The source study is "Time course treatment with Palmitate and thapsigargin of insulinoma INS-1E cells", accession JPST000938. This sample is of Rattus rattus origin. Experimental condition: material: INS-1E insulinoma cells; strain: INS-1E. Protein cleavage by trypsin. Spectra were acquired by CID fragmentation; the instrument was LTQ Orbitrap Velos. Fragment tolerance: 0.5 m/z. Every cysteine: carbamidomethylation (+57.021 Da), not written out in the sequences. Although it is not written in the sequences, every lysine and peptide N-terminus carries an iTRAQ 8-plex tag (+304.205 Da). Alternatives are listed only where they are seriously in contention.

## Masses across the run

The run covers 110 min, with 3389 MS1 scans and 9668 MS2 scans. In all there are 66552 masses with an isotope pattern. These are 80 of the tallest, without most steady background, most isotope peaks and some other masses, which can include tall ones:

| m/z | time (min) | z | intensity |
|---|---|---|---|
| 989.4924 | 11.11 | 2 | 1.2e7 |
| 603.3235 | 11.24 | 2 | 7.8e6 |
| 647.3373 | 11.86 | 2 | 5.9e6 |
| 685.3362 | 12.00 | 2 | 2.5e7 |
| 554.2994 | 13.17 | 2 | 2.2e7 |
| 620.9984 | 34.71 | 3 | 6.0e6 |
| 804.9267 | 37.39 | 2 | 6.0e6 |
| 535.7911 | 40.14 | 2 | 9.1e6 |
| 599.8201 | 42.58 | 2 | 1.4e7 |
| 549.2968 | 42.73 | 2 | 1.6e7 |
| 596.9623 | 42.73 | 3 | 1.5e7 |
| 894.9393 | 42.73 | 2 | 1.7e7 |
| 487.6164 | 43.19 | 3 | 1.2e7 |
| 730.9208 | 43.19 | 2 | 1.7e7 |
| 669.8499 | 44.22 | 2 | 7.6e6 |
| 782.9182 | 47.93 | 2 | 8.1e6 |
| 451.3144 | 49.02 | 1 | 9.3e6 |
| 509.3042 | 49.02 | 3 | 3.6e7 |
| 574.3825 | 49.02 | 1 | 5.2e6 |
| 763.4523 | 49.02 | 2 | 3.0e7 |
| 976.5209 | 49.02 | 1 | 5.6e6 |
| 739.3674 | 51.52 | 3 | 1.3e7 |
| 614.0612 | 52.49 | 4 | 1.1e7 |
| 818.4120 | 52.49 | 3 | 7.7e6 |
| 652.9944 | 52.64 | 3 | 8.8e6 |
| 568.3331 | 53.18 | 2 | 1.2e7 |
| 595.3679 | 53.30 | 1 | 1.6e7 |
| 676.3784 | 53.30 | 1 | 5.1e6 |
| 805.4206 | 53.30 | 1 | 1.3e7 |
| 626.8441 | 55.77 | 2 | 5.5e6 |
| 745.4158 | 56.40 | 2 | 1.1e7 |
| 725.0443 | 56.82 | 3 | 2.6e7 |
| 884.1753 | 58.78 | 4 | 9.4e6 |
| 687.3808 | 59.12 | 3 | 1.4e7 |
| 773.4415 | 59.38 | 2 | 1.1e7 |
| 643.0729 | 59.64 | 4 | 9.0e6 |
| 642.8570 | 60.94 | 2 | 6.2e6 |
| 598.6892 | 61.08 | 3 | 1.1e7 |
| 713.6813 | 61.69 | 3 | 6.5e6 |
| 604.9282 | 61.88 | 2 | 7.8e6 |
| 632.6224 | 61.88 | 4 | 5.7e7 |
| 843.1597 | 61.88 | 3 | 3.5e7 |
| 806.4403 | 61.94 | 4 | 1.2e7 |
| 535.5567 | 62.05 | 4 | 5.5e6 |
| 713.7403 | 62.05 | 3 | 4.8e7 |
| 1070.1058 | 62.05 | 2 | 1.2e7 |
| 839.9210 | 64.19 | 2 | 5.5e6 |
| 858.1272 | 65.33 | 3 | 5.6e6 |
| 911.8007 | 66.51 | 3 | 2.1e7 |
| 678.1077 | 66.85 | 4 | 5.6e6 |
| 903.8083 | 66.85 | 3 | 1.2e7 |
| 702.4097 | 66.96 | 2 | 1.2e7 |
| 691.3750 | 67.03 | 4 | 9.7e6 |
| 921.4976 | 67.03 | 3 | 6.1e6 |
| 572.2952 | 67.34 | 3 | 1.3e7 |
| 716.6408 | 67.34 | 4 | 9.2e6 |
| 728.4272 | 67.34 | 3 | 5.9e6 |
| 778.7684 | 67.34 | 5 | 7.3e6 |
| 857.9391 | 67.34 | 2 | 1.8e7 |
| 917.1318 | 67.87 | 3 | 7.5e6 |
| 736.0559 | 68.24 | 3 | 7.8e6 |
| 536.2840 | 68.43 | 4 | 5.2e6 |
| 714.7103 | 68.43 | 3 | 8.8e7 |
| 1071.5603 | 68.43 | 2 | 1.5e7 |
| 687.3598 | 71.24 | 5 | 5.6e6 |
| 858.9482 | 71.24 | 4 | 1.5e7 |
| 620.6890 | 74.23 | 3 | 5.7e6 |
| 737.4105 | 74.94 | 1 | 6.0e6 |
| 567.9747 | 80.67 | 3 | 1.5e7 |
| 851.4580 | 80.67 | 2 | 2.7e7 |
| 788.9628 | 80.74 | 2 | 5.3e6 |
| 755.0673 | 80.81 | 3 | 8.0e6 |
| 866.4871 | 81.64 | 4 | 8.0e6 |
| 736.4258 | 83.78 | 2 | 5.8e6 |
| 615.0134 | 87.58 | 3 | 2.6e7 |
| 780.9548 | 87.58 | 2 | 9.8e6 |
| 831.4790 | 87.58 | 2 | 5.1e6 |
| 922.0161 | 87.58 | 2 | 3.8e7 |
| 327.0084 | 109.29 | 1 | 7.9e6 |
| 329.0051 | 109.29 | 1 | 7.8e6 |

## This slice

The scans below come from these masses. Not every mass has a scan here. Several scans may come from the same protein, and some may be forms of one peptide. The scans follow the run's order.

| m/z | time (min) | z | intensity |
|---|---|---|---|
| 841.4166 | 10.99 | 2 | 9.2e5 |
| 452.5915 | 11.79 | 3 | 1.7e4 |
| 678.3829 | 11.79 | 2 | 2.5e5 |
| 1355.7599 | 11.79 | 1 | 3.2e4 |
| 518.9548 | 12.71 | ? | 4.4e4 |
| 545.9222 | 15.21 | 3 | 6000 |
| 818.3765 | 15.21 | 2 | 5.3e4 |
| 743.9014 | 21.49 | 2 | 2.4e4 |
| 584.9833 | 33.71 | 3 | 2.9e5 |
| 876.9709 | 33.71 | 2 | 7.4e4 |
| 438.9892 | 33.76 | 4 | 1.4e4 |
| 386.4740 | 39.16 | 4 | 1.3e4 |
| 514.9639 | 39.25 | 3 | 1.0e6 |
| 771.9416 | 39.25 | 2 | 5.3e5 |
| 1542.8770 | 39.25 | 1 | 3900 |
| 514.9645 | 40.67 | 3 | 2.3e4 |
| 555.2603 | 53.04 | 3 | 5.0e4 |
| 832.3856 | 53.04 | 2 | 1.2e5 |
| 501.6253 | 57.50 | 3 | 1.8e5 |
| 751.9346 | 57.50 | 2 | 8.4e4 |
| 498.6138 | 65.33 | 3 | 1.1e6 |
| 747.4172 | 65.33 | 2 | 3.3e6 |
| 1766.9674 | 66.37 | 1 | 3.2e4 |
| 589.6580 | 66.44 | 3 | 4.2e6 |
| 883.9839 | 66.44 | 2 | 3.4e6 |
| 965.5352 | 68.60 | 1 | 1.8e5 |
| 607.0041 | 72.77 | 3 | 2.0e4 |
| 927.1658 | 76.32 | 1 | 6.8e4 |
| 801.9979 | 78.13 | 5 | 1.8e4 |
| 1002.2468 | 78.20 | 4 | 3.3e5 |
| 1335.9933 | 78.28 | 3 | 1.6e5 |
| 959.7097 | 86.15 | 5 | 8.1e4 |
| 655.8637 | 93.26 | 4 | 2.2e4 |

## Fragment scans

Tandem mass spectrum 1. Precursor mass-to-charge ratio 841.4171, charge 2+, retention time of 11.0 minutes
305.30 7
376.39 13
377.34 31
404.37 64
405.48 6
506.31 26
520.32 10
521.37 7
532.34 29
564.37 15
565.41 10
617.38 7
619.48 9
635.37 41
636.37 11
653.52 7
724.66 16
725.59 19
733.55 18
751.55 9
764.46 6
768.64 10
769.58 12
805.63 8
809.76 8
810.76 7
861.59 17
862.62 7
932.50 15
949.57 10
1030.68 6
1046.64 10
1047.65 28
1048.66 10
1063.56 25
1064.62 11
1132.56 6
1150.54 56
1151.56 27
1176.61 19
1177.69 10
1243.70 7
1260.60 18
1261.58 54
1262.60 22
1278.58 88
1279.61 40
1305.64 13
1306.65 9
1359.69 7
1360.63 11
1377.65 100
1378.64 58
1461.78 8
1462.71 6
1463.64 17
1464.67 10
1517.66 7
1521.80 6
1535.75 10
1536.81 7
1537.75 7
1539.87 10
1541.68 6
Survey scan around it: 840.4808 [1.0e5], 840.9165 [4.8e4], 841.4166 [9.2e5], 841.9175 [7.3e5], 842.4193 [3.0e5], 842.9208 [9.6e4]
Call: VQSNQGEEETTR
Posterior probability: 99%
Other contenders: n/a
Annotation:
305.30 7 ?
376.39 13 a1
377.34 31 y3
404.37 64 b1
405.48 6 b1 iso1
506.31 26 y4
520.32 10 ?
521.37 7 ?
532.34 29 b2 or y9^2
564.37 15 ?
565.41 10 ?
617.38 7 y5-H2O
619.48 9 b3
635.37 41 y5
636.37 11 y5 iso1
653.52 7 ?
724.66 16 ?
725.59 19 ?
733.55 18 b4
751.55 9 ?
764.46 6 y6
768.64 10 ?
769.58 12 ?
805.63 8 ?
809.76 8 ?
810.76 7 ?
861.59 17 b5
862.62 7 b5 iso1
932.50 15 y8-NH3
949.57 10 y8
1030.68 6 b7-NH3
1046.64 10 ?
1047.65 28 b7
1048.66 10 b7 iso1
1063.56 25 y9
1064.62 11 y9 iso1
1132.56 6 y10-H2O
1150.54 56 y10
1151.56 27 y10 iso1
1176.61 19 b8
1177.69 10 b8 iso1
1243.70 7 ?
1260.60 18 y11-H2O
1261.58 54 y11-NH3
1262.60 22 y11-NH3 iso1
1278.58 88 y11
1279.61 40 y11 iso1
1305.64 13 b9
1306.65 9 b9 iso1
1359.69 7 ?
1360.63 11 ?
1377.65 100 ?
1378.64 58 ?
1461.78 8 ?
1462.71 6 ?
1463.64 17 ?
1464.67 10 ?
1517.66 7 ?
1521.80 6 ?
1535.75 10 ?
1536.81 7 ?
1537.75 7 ?
1539.87 10 ?
1541.68 6 ?

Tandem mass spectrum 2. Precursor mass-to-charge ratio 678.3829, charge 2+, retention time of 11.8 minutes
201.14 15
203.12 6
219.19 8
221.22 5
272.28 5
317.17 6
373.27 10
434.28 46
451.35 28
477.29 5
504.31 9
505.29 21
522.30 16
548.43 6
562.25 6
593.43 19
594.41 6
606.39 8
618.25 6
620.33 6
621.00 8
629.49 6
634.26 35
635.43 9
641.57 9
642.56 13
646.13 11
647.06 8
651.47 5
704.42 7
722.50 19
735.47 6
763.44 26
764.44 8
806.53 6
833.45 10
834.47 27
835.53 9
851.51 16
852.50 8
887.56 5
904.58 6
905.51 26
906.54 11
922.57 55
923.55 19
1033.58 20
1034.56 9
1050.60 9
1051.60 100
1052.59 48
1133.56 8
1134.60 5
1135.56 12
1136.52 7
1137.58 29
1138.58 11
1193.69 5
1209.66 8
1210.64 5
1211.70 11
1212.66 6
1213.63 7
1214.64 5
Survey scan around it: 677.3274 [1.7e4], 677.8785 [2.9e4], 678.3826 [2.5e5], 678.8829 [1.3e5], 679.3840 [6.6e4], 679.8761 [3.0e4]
Call: EAEEAAK
Posterior probability: 99%
Other contenders: n/a
Annotation:
201.14 15 ?
203.12 6 ?
219.19 8 ?
221.22 5 ?
272.28 5 ?
317.17 6 ?
373.27 10 ?
434.28 46 b1
451.35 28 y1
477.29 5 a2
504.31 9 y2-H2O
505.29 21 b2
522.30 16 y2
548.43 6 ?
562.25 6 ?
593.43 19 y3
594.41 6 y3 iso1
606.39 8 a3
618.25 6 ?
620.33 6 ?
621.00 8 ?
629.49 6 ?
634.26 35 b3
635.43 9 b3 iso1
641.57 9 ?
642.56 13 ?
646.13 11 ?
647.06 8 ?
651.47 5 ?
704.42 7 y4-H2O
722.50 19 y4
735.47 6 a4
763.44 26 b4
764.44 8 b4 iso1
806.53 6 a5
833.45 10 y5-H2O
834.47 27 b5
835.53 9 b5 iso1
851.51 16 y5
852.50 8 y5 iso1
887.56 5 b6-H2O
904.58 6 y6-H2O
905.51 26 b6
906.54 11 b6 iso1
922.57 55 y6
923.55 19 y6 iso1
1033.58 20 ?
1034.56 9 ?
1050.60 9 ?
1051.60 100 ?
1052.59 48 ?
1133.56 8 ?
1134.60 5 ?
1135.56 12 ?
1136.52 7 ?
1137.58 29 ?
1138.58 11 ?
1193.69 5 ?
1209.66 8 ?
1210.64 5 ?
1211.70 11 ?
1212.66 6 ?
1213.63 7 ?
1214.64 5 ?

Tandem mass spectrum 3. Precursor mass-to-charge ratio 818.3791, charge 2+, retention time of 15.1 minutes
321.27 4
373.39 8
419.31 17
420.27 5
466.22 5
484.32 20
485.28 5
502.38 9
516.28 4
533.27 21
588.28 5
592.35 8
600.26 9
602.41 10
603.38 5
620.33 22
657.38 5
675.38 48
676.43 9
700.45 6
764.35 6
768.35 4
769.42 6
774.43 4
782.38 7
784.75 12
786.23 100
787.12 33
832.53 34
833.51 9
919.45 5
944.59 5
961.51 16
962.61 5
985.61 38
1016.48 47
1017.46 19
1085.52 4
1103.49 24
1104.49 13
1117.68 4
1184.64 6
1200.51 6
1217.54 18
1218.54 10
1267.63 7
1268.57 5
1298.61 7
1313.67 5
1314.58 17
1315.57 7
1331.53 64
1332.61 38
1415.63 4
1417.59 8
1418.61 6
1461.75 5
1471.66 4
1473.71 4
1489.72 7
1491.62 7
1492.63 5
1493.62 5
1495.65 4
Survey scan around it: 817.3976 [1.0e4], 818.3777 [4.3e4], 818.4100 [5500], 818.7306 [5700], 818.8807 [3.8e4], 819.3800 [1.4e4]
Call: NNSPDESSYYR
Posterior probability: 99%
Other contenders: n/a
Annotation:
321.27 4 y2-NH3
373.39 8 ?
419.31 17 b1
420.27 5 b1 iso1
466.22 5 ?
484.32 20 y3-NH3
485.28 5 y3-NH3 iso1
502.38 9 ?
516.28 4 b2-NH3
533.27 21 b2
588.28 5 y4
592.35 8 a3
600.26 9 y10-H2O^2
602.41 10 b3-H2O
603.38 5 ?
620.33 22 b3
657.38 5 y5-H2O
675.38 48 y5
676.43 9 y5 iso1
700.45 6 b4-NH3
764.35 6 ?
768.35 4 ?
769.42 6 ?
774.43 4 ?
782.38 7 ?
784.75 12 ?
786.23 100 ?
787.12 33 ?
832.53 34 b5
833.51 9 b5 iso1
919.45 5 y7
944.59 5 b6-NH3
961.51 16 b6
962.61 5 b6 iso1
985.61 38 ?
1016.48 47 y8
1017.46 19 y8 iso1
1085.52 4 y9-H2O
1103.49 24 y9
1104.49 13 y9 iso1
1117.68 4 b8-H2O
1184.64 6 ?
1200.51 6 y10-NH3
1217.54 18 y10
1218.54 10 y10 iso1
1267.63 7 ?
1268.57 5 ?
1298.61 7 b9
1313.67 5 ?
1314.58 17 ?
1315.57 7 ?
1331.53 64 ?
1332.61 38 ?
1415.63 4 ?
1417.59 8 ?
1418.61 6 ?
1461.75 5 b10
1471.66 4 ?
1473.71 4 ?
1489.72 7 ?
1491.62 7 ?
1492.63 5 ?
1493.62 5 ?
1495.65 4 ?

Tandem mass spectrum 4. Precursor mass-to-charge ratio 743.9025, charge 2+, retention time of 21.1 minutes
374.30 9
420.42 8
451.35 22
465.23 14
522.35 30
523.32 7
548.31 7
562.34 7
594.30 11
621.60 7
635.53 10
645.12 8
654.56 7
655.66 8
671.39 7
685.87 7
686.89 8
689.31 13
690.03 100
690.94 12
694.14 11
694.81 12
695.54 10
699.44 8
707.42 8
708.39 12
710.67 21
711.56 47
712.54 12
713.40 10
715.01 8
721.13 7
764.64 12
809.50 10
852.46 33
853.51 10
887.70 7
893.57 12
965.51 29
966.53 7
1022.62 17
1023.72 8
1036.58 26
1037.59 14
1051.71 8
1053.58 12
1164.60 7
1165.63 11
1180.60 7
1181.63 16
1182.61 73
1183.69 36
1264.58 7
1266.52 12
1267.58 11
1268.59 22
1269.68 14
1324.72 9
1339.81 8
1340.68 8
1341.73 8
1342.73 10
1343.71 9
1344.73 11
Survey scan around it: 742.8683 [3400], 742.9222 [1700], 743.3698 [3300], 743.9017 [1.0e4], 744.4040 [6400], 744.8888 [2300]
Call: CEEEIAK
Posterior probability: 99%
Other contenders: n/a
Annotation:
374.30 9 ?
420.42 8 ?
451.35 22 y1
465.23 14 b1
522.35 30 y2
523.32 7 y2 iso1
548.31 7 ?
562.34 7 ?
594.30 11 b2
621.60 7 ?
635.53 10 y3
645.12 8 ?
654.56 7 ?
655.66 8 ?
671.39 7 ?
685.87 7 ?
686.89 8 ?
689.31 13 ?
690.03 100 ?
690.94 12 ?
694.14 11 ?
694.81 12 ?
695.54 10 ?
699.44 8 ?
707.42 8 ?
708.39 12 ?
710.67 21 ?
711.56 47 ?
712.54 12 ?
713.40 10 ?
715.01 8 ?
721.13 7 ?
764.64 12 y4
809.50 10 ?
852.46 33 b4
853.51 10 b4 iso1
887.70 7 ?
893.57 12 y5
965.51 29 b5
966.53 7 b5 iso1
1022.62 17 y6
1023.72 8 y6 iso1
1036.58 26 b6
1037.59 14 b6 iso1
1051.71 8 ?
1053.58 12 ?
1164.60 7 ?
1165.63 11 ?
1180.60 7 ?
1181.63 16 ?
1182.61 73 ?
1183.69 36 ?
1264.58 7 ?
1266.52 12 ?
1267.58 11 ?
1268.59 22 ?
1269.68 14 ?
1324.72 9 ?
1339.81 8 ?
1340.68 8 ?
1341.73 8 ?
1342.73 10 ?
1343.71 9 ?
1344.73 11 ?

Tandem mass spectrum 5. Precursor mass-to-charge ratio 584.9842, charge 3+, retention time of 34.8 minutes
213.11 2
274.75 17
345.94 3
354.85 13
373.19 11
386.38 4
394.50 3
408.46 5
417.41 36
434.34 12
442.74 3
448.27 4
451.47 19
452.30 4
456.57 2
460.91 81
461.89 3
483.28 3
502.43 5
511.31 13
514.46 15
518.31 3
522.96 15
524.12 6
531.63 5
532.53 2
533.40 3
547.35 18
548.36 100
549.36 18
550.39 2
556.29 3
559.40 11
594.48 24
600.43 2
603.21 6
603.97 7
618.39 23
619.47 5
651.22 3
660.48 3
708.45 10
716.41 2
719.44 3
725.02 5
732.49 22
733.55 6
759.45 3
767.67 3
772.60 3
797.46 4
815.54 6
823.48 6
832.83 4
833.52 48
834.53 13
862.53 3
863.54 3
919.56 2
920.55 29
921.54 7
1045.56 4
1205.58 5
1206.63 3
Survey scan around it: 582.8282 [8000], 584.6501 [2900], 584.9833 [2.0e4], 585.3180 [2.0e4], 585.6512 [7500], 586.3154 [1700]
Call: ELANTPDCPK
Posterior probability: 99%
Other contenders: n/a
Annotation:
213.11 2 ?
274.75 17 ?
345.94 3 ?
354.85 13 y3^2
373.19 11 ?
386.38 4 ?
394.50 3 ?
408.46 5 ?
417.41 36 b5^2
434.34 12 b1
442.74 3 ?
448.27 4 ?
451.47 19 y1
452.30 4 y1 iso1
456.57 2 ?
460.91 81 y5^2
461.89 3 ?
483.28 3 ?
502.43 5 ?
511.31 13 y6^2
514.46 15 b7-H2O^2
518.31 3 ?
522.96 15 ?
524.12 6 ?
531.63 5 ?
532.53 2 ?
533.40 3 ?
547.35 18 b2
548.36 100 y2
549.36 18 y2 iso1
550.39 2 ?
556.29 3 ?
559.40 11 y7-H2O^2
594.48 24 b8-H2O^2
600.43 2 b3-H2O
603.21 6 ?
603.97 7 ?
618.39 23 b3
619.47 5 b3 iso1
651.22 3 ?
660.48 3 y9^2
708.45 10 y3
716.41 2 ?
719.44 3 ?
725.02 5 ?
732.49 22 b4
733.55 6 b4 iso1
759.45 3 ?
767.67 3 ?
772.60 3 ?
797.46 4 ?
815.54 6 b5-H2O
823.48 6 y4
832.83 4 ?
833.52 48 b5
834.53 13 b5 iso1
862.53 3 ?
863.54 3 ?
919.56 2 ?
920.55 29 y5
921.54 7 y5 iso1
1045.56 4 b7
1205.58 5 b8
1206.63 3 ?

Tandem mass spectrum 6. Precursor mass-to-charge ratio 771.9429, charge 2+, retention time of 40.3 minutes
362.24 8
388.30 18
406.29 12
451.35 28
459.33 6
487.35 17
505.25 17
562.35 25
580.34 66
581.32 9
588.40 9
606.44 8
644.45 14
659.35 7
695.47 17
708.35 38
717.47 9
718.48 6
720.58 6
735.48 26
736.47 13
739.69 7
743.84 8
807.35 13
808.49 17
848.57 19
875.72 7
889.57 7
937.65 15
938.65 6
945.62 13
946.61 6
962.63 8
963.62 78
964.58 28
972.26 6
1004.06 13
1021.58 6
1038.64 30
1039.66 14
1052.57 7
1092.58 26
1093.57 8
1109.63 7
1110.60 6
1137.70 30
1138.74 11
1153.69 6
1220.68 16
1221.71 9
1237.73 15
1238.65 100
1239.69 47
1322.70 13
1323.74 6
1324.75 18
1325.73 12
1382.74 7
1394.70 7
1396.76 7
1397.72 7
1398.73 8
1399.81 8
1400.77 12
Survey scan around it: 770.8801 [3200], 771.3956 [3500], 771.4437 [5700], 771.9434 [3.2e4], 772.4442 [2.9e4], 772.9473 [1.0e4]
Call: TVTEIDEK
Posterior probability: 99%
Other contenders: n/a
Annotation:
362.24 8 ?
388.30 18 ?
406.29 12 b1
451.35 28 y1
459.33 6 ?
487.35 17 b2-H2O
505.25 17 b2
562.35 25 y2-H2O
580.34 66 y2
581.32 9 y2 iso1
588.40 9 b3-H2O
606.44 8 b3
644.45 14 ?
659.35 7 ?
695.47 17 y3
708.35 38 ?
717.47 9 b4-H2O
718.48 6 ?
720.58 6 ?
735.48 26 b4
736.47 13 b4 iso1
739.69 7 ?
743.84 8 ?
807.35 13 ?
808.49 17 y4
848.57 19 b5
875.72 7 ?
889.57 7 ?
937.65 15 y5
938.65 6 y5 iso1
945.62 13 b6-H2O
946.61 6 ?
962.63 8 ?
963.62 78 b6
964.58 28 b6 iso1
972.26 6 ?
1004.06 13 ?
1021.58 6 y6-NH3
1038.64 30 y6
1039.66 14 y6 iso1
1052.57 7 ?
1092.58 26 b7
1093.57 8 b7 iso1
1109.63 7 ?
1110.60 6 ?
1137.70 30 y7
1138.74 11 y7 iso1
1153.69 6 ?
1220.68 16 ?
1221.71 9 ?
1237.73 15 ?
1238.65 100 ?
1239.69 47 ?
1322.70 13 ?
1323.74 6 ?
1324.75 18 ?
1325.73 12 ?
1382.74 7 ?
1394.70 7 ?
1396.76 7 ?
1397.72 7 ?
1398.73 8 ?
1399.81 8 ?
1400.77 12 ?

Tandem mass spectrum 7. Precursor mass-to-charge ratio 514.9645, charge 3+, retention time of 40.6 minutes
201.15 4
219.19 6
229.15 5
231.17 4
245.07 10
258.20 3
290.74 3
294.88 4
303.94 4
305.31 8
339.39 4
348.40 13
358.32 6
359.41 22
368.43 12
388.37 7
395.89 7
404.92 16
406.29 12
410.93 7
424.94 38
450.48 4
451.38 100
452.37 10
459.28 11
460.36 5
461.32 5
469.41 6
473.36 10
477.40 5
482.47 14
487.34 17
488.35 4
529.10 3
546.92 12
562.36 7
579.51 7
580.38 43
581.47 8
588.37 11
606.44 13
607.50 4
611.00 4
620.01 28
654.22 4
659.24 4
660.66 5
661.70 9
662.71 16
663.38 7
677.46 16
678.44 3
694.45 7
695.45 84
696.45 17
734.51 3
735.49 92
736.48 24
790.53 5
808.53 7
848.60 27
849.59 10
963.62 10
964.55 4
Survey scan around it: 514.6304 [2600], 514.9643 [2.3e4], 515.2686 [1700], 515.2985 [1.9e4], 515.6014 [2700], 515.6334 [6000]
The same neutral mass as scan 6, in a different charge state and at about the same time. The peaks in common include that scan's b3, b4, b5, b6, y1, y2, y3 and y4.
Call: TVTEIDEK
Posterior probability: 99%
Other contenders: n/a
Annotation:
201.15 4 ?
219.19 6 ?
229.15 5 ?
231.17 4 ?
245.07 10 ?
258.20 3 ?
290.74 3 y2^2
294.88 4 ?
303.94 4 ?
305.31 8 ?
339.39 4 ?
348.40 13 y3^2
358.32 6 ?
359.41 22 b4-H2O^2
368.43 12 b4^2
388.37 7 ?
395.89 7 ?
404.92 16 y4^2
406.29 12 b1
410.93 7 ?
424.94 38 b5^2
450.48 4 ?
451.38 100 y1
452.37 10 y1 iso1
459.28 11 ?
460.36 5 ?
461.32 5 ?
469.41 6 y5^2
473.36 10 b6-H2O^2
477.40 5 a2
482.47 14 b6^2
487.34 17 b2-H2O
488.35 4 b2-H2O iso1
529.10 3 ?
546.92 12 b7^2
562.36 7 y2-H2O
579.51 7 ?
580.38 43 y2
581.47 8 y2 iso1
588.37 11 b3-H2O
606.44 13 b3
607.50 4 b3 iso1
611.00 4 ?
620.01 28 ?
654.22 4 ?
659.24 4 ?
660.66 5 ?
661.70 9 ?
662.71 16 ?
663.38 7 ?
677.46 16 y3-H2O
678.44 3 ?
694.45 7 ?
695.45 84 y3
696.45 17 y3 iso1
734.51 3 ?
735.49 92 b4
736.48 24 b4 iso1
790.53 5 y4-H2O
808.53 7 y4
848.60 27 b5
849.59 10 b5 iso1
963.62 10 b6
964.55 4 b6 iso1

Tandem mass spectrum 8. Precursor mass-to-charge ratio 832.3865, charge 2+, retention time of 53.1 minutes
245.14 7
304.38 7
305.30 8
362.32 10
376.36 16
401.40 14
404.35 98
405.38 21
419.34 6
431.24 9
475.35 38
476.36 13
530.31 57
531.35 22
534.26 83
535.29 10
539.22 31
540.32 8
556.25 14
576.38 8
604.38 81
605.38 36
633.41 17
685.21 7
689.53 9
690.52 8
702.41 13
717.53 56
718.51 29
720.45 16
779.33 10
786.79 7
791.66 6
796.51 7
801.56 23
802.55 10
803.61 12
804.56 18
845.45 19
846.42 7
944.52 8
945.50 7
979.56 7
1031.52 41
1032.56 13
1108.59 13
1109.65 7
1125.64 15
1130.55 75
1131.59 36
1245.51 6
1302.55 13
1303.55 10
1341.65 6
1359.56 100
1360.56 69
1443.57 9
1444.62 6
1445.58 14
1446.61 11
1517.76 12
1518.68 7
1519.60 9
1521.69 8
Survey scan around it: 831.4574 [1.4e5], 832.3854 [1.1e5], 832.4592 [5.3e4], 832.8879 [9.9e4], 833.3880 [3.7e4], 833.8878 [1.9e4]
Call: GGDVSVCEW(diox)YR
Posterior probability: 85%
Other contenders: something unlisted, probability 15%
Annotation:
245.14 7 ?
304.38 7 ?
305.30 8 ?
362.32 10 b1
376.36 16 ?
401.40 14 b2-H2O
404.35 98 ?
405.38 21 ?
419.34 6 b2
431.24 9 ?
475.35 38 ?
476.36 13 ?
530.31 57 ?
531.35 22 ?
534.26 83 b3
535.29 10 b3 iso1
539.22 31 ?
540.32 8 ?
556.25 14 y3
576.38 8 ?
604.38 81 ?
605.38 36 ?
633.41 17 b4
685.21 7 y4
689.53 9 ?
690.52 8 ?
702.41 13 b5-H2O
717.53 56 ?
718.51 29 ?
720.45 16 b5
779.33 10 ?
786.79 7 ?
791.66 6 a6
796.51 7 ?
801.56 23 b6-H2O
802.55 10 b6-H2O iso1
803.61 12 ?
804.56 18 ?
845.45 19 y5
846.42 7 y5 iso1
944.52 8 y6
945.50 7 ?
979.56 7 b7
1031.52 41 y7
1032.56 13 y7 iso1
1108.59 13 b8
1109.65 7 b8 iso1
1125.64 15 ?
1130.55 75 y8
1131.59 36 y8 iso1
1245.51 6 y9
1302.55 13 y10
1303.55 10 y10 iso1
1341.65 6 ?
1359.56 100 ?
1360.56 69 ?
1443.57 9 ?
1444.62 6 ?
1445.58 14 ?
1446.61 11 ?
1517.76 12 ?
1518.68 7 ?
1519.60 9 ?
1521.69 8 ?

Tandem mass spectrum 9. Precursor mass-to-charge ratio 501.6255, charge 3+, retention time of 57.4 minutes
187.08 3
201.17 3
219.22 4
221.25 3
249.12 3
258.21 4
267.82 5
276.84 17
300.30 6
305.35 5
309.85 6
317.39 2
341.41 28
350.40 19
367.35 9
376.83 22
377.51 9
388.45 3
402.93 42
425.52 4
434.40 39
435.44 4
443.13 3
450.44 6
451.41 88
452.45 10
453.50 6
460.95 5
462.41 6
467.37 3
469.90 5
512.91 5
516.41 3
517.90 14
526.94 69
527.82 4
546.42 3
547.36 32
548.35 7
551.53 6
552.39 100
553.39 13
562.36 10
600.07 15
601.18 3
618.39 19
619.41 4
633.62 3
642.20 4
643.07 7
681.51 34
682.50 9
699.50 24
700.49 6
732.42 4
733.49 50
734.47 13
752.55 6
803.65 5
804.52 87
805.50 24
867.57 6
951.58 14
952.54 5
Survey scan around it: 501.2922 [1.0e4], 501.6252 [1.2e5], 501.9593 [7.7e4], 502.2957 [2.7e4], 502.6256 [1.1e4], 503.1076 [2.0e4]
Call: EIADAFTK
Posterior probability: 99%
Other contenders: n/a
Annotation:
187.08 3 ?
201.17 3 ?
219.22 4 ?
221.25 3 ?
249.12 3 ?
258.21 4 ?
267.82 5 ?
276.84 17 y2^2
300.30 6 ?
305.35 5 ?
309.85 6 ?
317.39 2 ?
341.41 28 ?
350.40 19 y3^2
367.35 9 b4^2
376.83 22 y4-H2O^2
377.51 9 ?
388.45 3 ?
402.93 42 b5^2
425.52 4 ?
434.40 39 ?
435.44 4 ?
443.13 3 ?
450.44 6 ?
451.41 88 y1
452.45 10 y1 iso1
453.50 6 ?
460.95 5 ?
462.41 6 ?
467.37 3 ?
469.90 5 ?
512.91 5 ?
516.41 3 ?
517.90 14 b7-H2O^2
526.94 69 b7^2
527.82 4 ?
546.42 3 ?
547.36 32 b2
548.35 7 b2 iso1
551.53 6 ?
552.39 100 y2
553.39 13 y2 iso1
562.36 10 ?
600.07 15 ?
601.18 3 ?
618.39 19 b3
619.41 4 b3 iso1
633.62 3 ?
642.20 4 ?
643.07 7 ?
681.51 34 y3-H2O
682.50 9 ?
699.50 24 y3
700.49 6 y3 iso1
732.42 4 ?
733.49 50 b4
734.47 13 b4 iso1
752.55 6 y4-H2O
803.65 5 ?
804.52 87 b5
805.50 24 b5 iso1
867.57 6 y5-H2O
951.58 14 b6
952.54 5 b6 iso1

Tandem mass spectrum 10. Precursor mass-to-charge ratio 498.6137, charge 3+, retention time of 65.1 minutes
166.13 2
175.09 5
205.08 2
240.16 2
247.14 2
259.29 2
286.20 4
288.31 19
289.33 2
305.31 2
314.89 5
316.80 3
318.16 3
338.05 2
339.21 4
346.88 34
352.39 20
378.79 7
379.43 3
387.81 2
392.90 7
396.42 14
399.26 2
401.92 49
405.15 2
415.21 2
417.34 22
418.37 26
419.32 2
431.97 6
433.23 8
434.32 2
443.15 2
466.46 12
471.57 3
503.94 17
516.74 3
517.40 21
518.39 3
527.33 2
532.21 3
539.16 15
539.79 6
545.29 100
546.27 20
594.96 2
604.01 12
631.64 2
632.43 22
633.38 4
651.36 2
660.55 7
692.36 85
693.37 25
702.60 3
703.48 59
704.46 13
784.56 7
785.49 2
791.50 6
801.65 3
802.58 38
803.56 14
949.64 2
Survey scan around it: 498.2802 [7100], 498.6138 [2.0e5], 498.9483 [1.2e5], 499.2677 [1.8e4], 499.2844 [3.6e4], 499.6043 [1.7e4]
Call: LVDAVM(ox)GAEIR
Posterior probability: 99%
Other contenders: n/a
Annotation:
166.13 2 ?
175.09 5 y1
205.08 2 ?
240.16 2 ?
247.14 2 ?
259.29 2 ?
286.20 4 ?
288.31 19 y2
289.33 2 ?
305.31 2 ?
314.89 5 ?
316.80 3 ?
318.16 3 ?
338.05 2 ?
339.21 4 ?
346.88 34 y6^2
352.39 20 b4^2
378.79 7 ?
379.43 3 ?
387.81 2 ?
392.90 7 b5-H2O^2
396.42 14 y7^2
399.26 2 ?
401.92 49 b5^2
405.15 2 ?
415.21 2 ?
417.34 22 y3
418.37 26 b1
419.32 2 b1 iso1
431.97 6 y8^2
433.23 8 ?
434.32 2 ?
443.15 2 ?
466.46 12 b6-H2O^2
471.57 3 ?
503.94 17 b7^2
516.74 3 ?
517.40 21 b2
518.39 3 b2 iso1
527.33 2 y5-H2O
532.21 3 ?
539.16 15 y10^2 or b8^2
539.79 6 ?
545.29 100 y5
546.27 20 y5 iso1
594.96 2 b9-H2O^2
604.01 12 b9^2
631.64 2 ?
632.43 22 b3
633.38 4 b3 iso1
651.36 2 ?
660.55 7 b10^2
692.36 85 y6
693.37 25 y6 iso1
702.60 3 ?
703.48 59 b4
704.46 13 b4 iso1
784.56 7 b5-H2O
785.49 2 b5-H2O iso1
791.50 6 y7
801.65 3 ?
802.58 38 b5
803.56 14 b5 iso1
949.64 2 b6

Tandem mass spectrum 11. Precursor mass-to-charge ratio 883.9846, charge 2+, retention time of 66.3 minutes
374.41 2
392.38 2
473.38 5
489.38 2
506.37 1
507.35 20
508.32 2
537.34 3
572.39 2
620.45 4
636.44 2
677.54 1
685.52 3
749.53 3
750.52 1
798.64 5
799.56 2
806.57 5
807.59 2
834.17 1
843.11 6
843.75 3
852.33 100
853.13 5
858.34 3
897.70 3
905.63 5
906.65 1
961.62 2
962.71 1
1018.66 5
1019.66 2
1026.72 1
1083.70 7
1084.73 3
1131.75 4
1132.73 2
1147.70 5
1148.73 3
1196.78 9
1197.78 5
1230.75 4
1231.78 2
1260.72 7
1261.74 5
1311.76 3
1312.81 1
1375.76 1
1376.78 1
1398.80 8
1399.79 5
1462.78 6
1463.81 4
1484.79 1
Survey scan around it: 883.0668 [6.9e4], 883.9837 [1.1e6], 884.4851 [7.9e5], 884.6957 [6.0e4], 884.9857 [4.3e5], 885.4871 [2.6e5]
Call: SDIGEVILVGGM(ox)TR
Posterior probability: 99%
Other contenders: n/a
Annotation:
374.41 2 ?
392.38 2 ?
473.38 5 ?
489.38 2 b2-H2O
506.37 1 ?
507.35 20 b2
508.32 2 b2 iso1
537.34 3 y5
572.39 2 ?
620.45 4 b3
636.44 2 y6
677.54 1 ?
685.52 3 ?
749.53 3 y7
750.52 1 y7 iso1
798.64 5 ?
799.56 2 ?
806.57 5 b5
807.59 2 b5 iso1
834.17 1 ?
843.11 6 ?
843.75 3 ?
852.33 100 ?
853.13 5 ?
858.34 3 ?
897.70 3 ?
905.63 5 b6
906.65 1 b6 iso1
961.62 2 y9
962.71 1 y9 iso1
1018.66 5 b7
1019.66 2 b7 iso1
1026.72 1 ?
1083.70 7 ?
1084.73 3 ?
1131.75 4 b8
1132.73 2 b8 iso1
1147.70 5 y11
1148.73 3 y11 iso1
1196.78 9 ?
1197.78 5 ?
1230.75 4 b9
1231.78 2 b9 iso1
1260.72 7 y12
1261.74 5 y12 iso1
1311.76 3 ?
1312.81 1 ?
1375.76 1 ?
1376.78 1 ?
1398.80 8 ?
1399.79 5 ?
1462.78 6 ?
1463.81 4 ?
1484.79 1 ?

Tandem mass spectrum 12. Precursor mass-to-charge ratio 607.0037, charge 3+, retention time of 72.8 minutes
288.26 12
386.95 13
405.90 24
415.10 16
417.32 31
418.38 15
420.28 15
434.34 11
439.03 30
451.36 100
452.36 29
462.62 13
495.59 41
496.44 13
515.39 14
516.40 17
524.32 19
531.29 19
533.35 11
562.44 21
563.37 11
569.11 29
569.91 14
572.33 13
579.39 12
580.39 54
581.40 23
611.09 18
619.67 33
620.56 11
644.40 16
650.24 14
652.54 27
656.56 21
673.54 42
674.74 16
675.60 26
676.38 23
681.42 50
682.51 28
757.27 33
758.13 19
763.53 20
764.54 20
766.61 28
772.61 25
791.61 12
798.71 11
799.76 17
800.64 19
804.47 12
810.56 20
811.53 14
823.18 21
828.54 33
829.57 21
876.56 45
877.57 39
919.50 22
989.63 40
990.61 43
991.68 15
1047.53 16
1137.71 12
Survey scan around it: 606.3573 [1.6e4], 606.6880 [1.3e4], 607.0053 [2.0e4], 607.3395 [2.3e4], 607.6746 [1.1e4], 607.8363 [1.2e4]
Call: LLAAVQDQCVEIR
Posterior probability: 99%
Other contenders: n/a
Annotation:
288.26 12 y2
386.95 13 ?
405.90 24 ?
415.10 16 ?
417.32 31 y3
418.38 15 ?
420.28 15 ?
434.34 11 ?
439.03 30 ?
451.36 100 ?
452.36 29 ?
462.62 13 ?
495.59 41 ?
496.44 13 ?
515.39 14 ?
516.40 17 y4
524.32 19 y8^2
531.29 19 ?
533.35 11 ?
562.44 21 ?
563.37 11 ?
569.11 29 ?
569.91 14 ?
572.33 13 b8^2
579.39 12 ?
580.39 54 ?
581.40 23 ?
611.09 18 ?
619.67 33 ?
620.56 11 ?
644.40 16 ?
650.24 14 ?
652.54 27 b9^2
656.56 21 ?
673.54 42 b4
674.74 16 ?
675.60 26 ?
676.38 23 y5
681.42 50 ?
682.51 28 ?
757.27 33 ?
758.13 19 ?
763.53 20 ?
764.54 20 ?
766.61 28 b11^2
772.61 25 b5
791.61 12 ?
798.71 11 ?
799.76 17 ?
800.64 19 ?
804.47 12 y6
810.56 20 ?
811.53 14 ?
823.18 21 b12^2
828.54 33 ?
829.57 21 ?
876.56 45 ?
877.57 39 ?
919.50 22 y7
989.63 40 ?
990.61 43 ?
991.68 15 ?
1047.53 16 y8
1137.71 12 ?

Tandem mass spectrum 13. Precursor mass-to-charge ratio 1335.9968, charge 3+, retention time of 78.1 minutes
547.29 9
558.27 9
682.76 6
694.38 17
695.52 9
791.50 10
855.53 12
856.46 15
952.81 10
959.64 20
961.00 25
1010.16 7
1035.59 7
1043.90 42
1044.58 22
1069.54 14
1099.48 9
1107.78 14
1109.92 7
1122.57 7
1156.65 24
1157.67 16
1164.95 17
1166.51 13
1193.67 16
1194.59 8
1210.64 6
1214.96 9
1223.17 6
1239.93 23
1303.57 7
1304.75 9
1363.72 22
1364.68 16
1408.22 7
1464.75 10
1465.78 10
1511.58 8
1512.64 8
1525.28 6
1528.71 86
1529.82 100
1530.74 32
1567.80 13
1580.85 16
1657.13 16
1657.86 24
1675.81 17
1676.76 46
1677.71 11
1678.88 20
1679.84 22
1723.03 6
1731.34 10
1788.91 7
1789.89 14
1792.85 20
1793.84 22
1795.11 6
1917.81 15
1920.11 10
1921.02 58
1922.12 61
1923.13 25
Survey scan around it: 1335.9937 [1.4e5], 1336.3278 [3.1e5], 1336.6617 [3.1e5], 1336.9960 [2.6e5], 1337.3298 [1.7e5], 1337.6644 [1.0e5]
Call: NQFPPAYAGISEVNQPAELM(ox)PQFSTIEYM(ox)IQR
Posterior probability: 99%
Other contenders: n/a
Annotation:
547.29 9 b2
558.27 9 ?
682.76 6 ?
694.38 17 b3
695.52 9 b3 iso1
791.50 10 b4
855.53 12 y6
856.46 15 ?
952.81 10 ?
959.64 20 y15^2 or b6
961.00 25 b15^2
1010.16 7 ?
1035.59 7 ?
1043.90 42 y17^2
1044.58 22 ?
1069.54 14 y8
1099.48 9 ?
1107.78 14 y18^2
1109.92 7 b18^2
1122.57 7 b7
1156.65 24 y9
1157.67 16 y9 iso1
1164.95 17 y19^2
1166.51 13 b19^2
1193.67 16 b8
1194.59 8 b8 iso1
1210.64 6 ?
1214.96 9 ?
1223.17 6 ?
1239.93 23 b20^2
1303.57 7 y10
1304.75 9 ?
1363.72 22 b10
1364.68 16 b10 iso1
1408.22 7 ?
1464.75 10 ?
1465.78 10 ?
1511.58 8 ?
1512.64 8 ?
1525.28 6 ?
1528.71 86 y12
1529.82 100 y12 iso1
1530.74 32 ?
1567.80 13 ?
1580.85 16 ?
1657.13 16 y29^2
1657.86 24 y13-H2O
1675.81 17 y13
1676.76 46 ?
1677.71 11 ?
1678.88 20 b13
1679.84 22 b13 iso1
1723.03 6 ?
1731.34 10 ?
1788.91 7 y14
1789.89 14 ?
1792.85 20 b14
1793.84 22 b14 iso1
1795.11 6 ?
1917.81 15 y15
1920.11 10 ?
1921.02 58 b15
1922.12 61 b15 iso1
1923.13 25 ?

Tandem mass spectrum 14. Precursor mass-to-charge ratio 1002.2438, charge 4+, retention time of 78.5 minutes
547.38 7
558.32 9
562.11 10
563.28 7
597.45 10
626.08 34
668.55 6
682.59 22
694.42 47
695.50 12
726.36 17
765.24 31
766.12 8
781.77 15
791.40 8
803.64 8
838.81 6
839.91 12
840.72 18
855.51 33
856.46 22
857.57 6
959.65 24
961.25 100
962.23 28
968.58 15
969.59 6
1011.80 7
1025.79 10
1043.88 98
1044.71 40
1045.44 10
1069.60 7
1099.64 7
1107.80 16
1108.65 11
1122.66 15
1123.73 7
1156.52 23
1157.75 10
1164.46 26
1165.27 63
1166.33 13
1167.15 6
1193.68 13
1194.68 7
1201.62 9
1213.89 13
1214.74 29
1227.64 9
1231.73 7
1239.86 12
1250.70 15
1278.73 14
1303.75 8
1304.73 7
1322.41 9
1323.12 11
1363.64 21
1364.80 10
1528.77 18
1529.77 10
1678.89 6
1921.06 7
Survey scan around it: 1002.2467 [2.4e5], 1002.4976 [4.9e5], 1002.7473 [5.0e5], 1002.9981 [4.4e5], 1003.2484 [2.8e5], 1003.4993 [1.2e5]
Same neutral mass as scan 13, at another charge and at about the same time. The peaks in common include that scan's y6, y8, y9, y10, y12, y17^2, y18^2 and y19^2.
Call: NQFPPAYAGISEVNQPAELM(ox)PQFSTIEYM(ox)IQR
Posterior probability: 99%
Other contenders: n/a
Annotation:
547.38 7 b2
558.32 9 ?
562.11 10 ?
563.28 7 ?
597.45 10 b8^2
626.08 34 b9^2
668.55 6 ?
682.59 22 b10^2
694.42 47 b3
695.50 12 b3 iso1
726.36 17 y5
765.24 31 y12^2
766.12 8 ?
781.77 15 ?
791.40 8 b4
803.64 8 ?
838.81 6 ?
839.91 12 ?
840.72 18 ?
855.51 33 y6
856.46 22 y6 iso1
857.57 6 ?
959.65 24 b6 or y15^2
961.25 100 b15^2
962.23 28 ?
968.58 15 y7
969.59 6 y7 iso1
1011.80 7 ?
1025.79 10 ?
1043.88 98 y17^2
1044.71 40 ?
1045.44 10 b17^2
1069.60 7 y8
1099.64 7 ?
1107.80 16 y18^2
1108.65 11 ?
1122.66 15 b7
1123.73 7 b7 iso1
1156.52 23 y9
1157.75 10 ?
1164.46 26 y19^2
1165.27 63 ?
1166.33 13 ?
1167.15 6 ?
1193.68 13 b8
1194.68 7 b8 iso1
1201.62 9 ?
1213.89 13 ?
1214.74 29 ?
1227.64 9 ?
1231.73 7 ?
1239.86 12 b20^2
1250.70 15 b9
1278.73 14 y21^2
1303.75 8 y10
1304.73 7 y10 iso1
1322.41 9 y22^2
1323.12 11 ?
1363.64 21 b10
1364.80 10 b10 iso1
1528.77 18 y12
1529.77 10 y12 iso1
1678.89 6 b13
1921.06 7 b15

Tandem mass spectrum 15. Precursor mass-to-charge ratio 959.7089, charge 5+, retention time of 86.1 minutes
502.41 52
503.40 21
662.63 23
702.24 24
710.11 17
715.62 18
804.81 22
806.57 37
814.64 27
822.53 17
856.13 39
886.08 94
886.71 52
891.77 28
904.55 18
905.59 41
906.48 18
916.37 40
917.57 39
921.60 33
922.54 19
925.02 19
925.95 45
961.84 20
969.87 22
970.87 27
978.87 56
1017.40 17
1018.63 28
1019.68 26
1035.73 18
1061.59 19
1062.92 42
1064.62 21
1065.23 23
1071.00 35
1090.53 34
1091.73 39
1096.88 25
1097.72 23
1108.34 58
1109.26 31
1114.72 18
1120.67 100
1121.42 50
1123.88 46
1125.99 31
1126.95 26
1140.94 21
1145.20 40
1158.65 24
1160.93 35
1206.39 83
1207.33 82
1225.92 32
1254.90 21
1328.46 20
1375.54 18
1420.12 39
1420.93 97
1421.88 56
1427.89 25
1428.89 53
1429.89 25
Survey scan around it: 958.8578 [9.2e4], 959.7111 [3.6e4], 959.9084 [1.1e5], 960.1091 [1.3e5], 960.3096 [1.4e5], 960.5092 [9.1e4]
Call: no confident match

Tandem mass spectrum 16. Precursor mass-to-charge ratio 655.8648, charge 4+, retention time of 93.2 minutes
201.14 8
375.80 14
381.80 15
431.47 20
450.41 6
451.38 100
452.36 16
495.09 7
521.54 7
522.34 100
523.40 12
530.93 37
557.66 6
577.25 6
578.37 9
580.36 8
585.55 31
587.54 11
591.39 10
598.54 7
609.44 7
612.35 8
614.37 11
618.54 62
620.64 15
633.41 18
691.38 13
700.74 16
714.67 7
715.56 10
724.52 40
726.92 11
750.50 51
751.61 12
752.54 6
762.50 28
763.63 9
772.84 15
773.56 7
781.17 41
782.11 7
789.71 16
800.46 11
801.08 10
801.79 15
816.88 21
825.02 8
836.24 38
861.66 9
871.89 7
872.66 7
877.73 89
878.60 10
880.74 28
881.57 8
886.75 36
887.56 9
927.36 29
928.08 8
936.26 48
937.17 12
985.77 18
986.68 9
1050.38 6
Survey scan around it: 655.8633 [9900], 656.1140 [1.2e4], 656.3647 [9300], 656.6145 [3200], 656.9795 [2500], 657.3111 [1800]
Call: SGELAVQALEQFATVVEAK with a sodium ion in place of a proton (+21.982 Da); the site is not settled
Posterior probability: 90%
Other contenders: n/a
Annotation:
201.14 8 ?
375.80 14 y4^2
381.80 15 ?
431.47 20 b6^2 or b2-H2O
450.41 6 ?
451.38 100 y1
452.36 16 y1 iso1
495.09 7 ?
521.54 7 ?
522.34 100 y2
523.40 12 y2 iso1
530.93 37 b8^2
557.66 6 ?
577.25 6 ?
578.37 9 b3
580.36 8 ?
585.55 31 ?
587.54 11 b9^2
591.39 10 ?
598.54 7 ?
609.44 7 ?
612.35 8 ?
614.37 11 ?
618.54 62 ?
620.64 15 ?
633.41 18 y3-H2O
691.38 13 b4
700.74 16 ?
714.67 7 ?
715.56 10 y10-H2O^2
724.52 40 y10^2
726.92 11 b11^2
750.50 51 y4
751.61 12 y4 iso1
752.54 6 ?
762.50 28 b5
763.63 9 b5 iso1
772.84 15 ?
773.56 7 ?
781.17 41 y11^2
782.11 7 ?
789.71 16 ?
800.46 11 b12^2
801.08 10 ?
801.79 15 ?
816.88 21 y12^2
825.02 8 ?
836.24 38 b13^2
861.66 9 b6
871.89 7 ?
872.66 7 ?
877.73 89 b14-H2O^2
878.60 10 ?
880.74 28 y13^2
881.57 8 ?
886.75 36 b14^2
887.56 9 ?
927.36 29 ?
928.08 8 ?
936.26 48 b15^2
937.17 12 ?
985.77 18 b16^2
986.68 9 ?
1050.38 6 b17^2

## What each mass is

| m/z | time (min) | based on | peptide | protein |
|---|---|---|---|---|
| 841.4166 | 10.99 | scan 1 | VQSNQGEEETTR | Txnl1 |
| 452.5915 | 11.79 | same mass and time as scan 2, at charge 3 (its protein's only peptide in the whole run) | EAEEAAK | Maco1 (rests on one peptide) |
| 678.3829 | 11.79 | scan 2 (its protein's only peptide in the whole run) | EAEEAAK | Maco1 (rests on one peptide) |
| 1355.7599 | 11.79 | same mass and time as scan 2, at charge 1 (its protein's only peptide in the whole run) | EAEEAAK | Maco1 (rests on one peptide) |
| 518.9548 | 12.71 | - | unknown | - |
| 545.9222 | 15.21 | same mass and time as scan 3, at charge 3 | NNSPDESSYYR | Sec23b |
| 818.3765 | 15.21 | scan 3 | NNSPDESSYYR | Sec23b |
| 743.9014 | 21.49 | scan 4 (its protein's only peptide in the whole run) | CEEEIAK | Kif5b (rests on one peptide) |
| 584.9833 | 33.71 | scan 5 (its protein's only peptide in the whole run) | ELANTPDCPK | Pitpnb (rests on one peptide) |
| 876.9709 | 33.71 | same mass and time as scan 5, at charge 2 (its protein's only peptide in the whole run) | ELANTPDCPK | Pitpnb (rests on one peptide) |
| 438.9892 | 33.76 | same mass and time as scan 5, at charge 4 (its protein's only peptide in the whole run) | ELANTPDCPK | Pitpnb (rests on one peptide) |
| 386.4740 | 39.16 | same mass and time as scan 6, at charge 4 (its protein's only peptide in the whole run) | TVTEIDEK | Psme3 (rests on one peptide) |
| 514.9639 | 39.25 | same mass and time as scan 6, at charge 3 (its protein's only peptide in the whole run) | TVTEIDEK | Psme3 (rests on one peptide) |
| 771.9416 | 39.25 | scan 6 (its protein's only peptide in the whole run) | TVTEIDEK | Psme3 (rests on one peptide) |
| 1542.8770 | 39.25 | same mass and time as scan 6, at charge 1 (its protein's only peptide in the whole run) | TVTEIDEK | Psme3 (rests on one peptide) |
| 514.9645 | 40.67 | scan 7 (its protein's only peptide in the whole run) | TVTEIDEK | Psme3 (rests on one peptide) |
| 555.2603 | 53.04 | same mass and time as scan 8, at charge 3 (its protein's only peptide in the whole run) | GGDVSVCEW(diox)YR | Cox6b1 (rests on one peptide) |
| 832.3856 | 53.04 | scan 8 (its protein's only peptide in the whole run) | GGDVSVCEW(diox)YR | Cox6b1 (rests on one peptide) |
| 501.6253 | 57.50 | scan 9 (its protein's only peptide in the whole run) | EIADAFTK | Aldh9a1 (rests on one peptide) |
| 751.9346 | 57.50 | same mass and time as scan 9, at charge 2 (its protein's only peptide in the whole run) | EIADAFTK | Aldh9a1 (rests on one peptide) |
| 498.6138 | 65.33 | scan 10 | LVDAVM(ox)GAEIR | Hdac6 |
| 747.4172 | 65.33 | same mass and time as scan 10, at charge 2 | LVDAVM(ox)GAEIR | Hdac6 |
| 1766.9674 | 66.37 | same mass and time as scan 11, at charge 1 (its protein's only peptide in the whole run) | SDIGEVILVGGM(ox)TR | Hspa9 (rests on one peptide) |
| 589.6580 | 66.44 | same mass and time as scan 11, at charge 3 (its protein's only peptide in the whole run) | SDIGEVILVGGM(ox)TR | Hspa9 (rests on one peptide) |
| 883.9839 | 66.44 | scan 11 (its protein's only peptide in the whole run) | SDIGEVILVGGM(ox)TR | Hspa9 (rests on one peptide) |
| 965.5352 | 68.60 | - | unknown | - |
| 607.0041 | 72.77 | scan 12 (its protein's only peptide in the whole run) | LLAAVQDQCVEIR | Nbas (rests on one peptide) |
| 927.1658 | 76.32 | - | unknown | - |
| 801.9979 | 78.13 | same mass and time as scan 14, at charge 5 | NQFPPAYAGISEVNQPAELM(ox)PQFSTIEYM(ox)IQR | Sec23b |
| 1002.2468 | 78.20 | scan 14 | NQFPPAYAGISEVNQPAELM(ox)PQFSTIEYM(ox)IQR | Sec23b |
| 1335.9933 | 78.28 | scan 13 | NQFPPAYAGISEVNQPAELM(ox)PQFSTIEYM(ox)IQR | Sec23b |
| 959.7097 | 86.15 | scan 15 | unknown | - |
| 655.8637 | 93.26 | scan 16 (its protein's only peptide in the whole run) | SGELAVQALEQFATVVEAK, carrying a sodium ion in place of a proton (+21.982 Da) at an undetermined site | Acadvl (rests on one peptide) |

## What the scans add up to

- Scans 3, 13 and 14: 2 peptides of Protein transport protein SEC23 (Sec23b, A0A8I5ZKS5, Rattus norvegicus). These scans cover residues 92-123 and 596-606 of its 767 residues.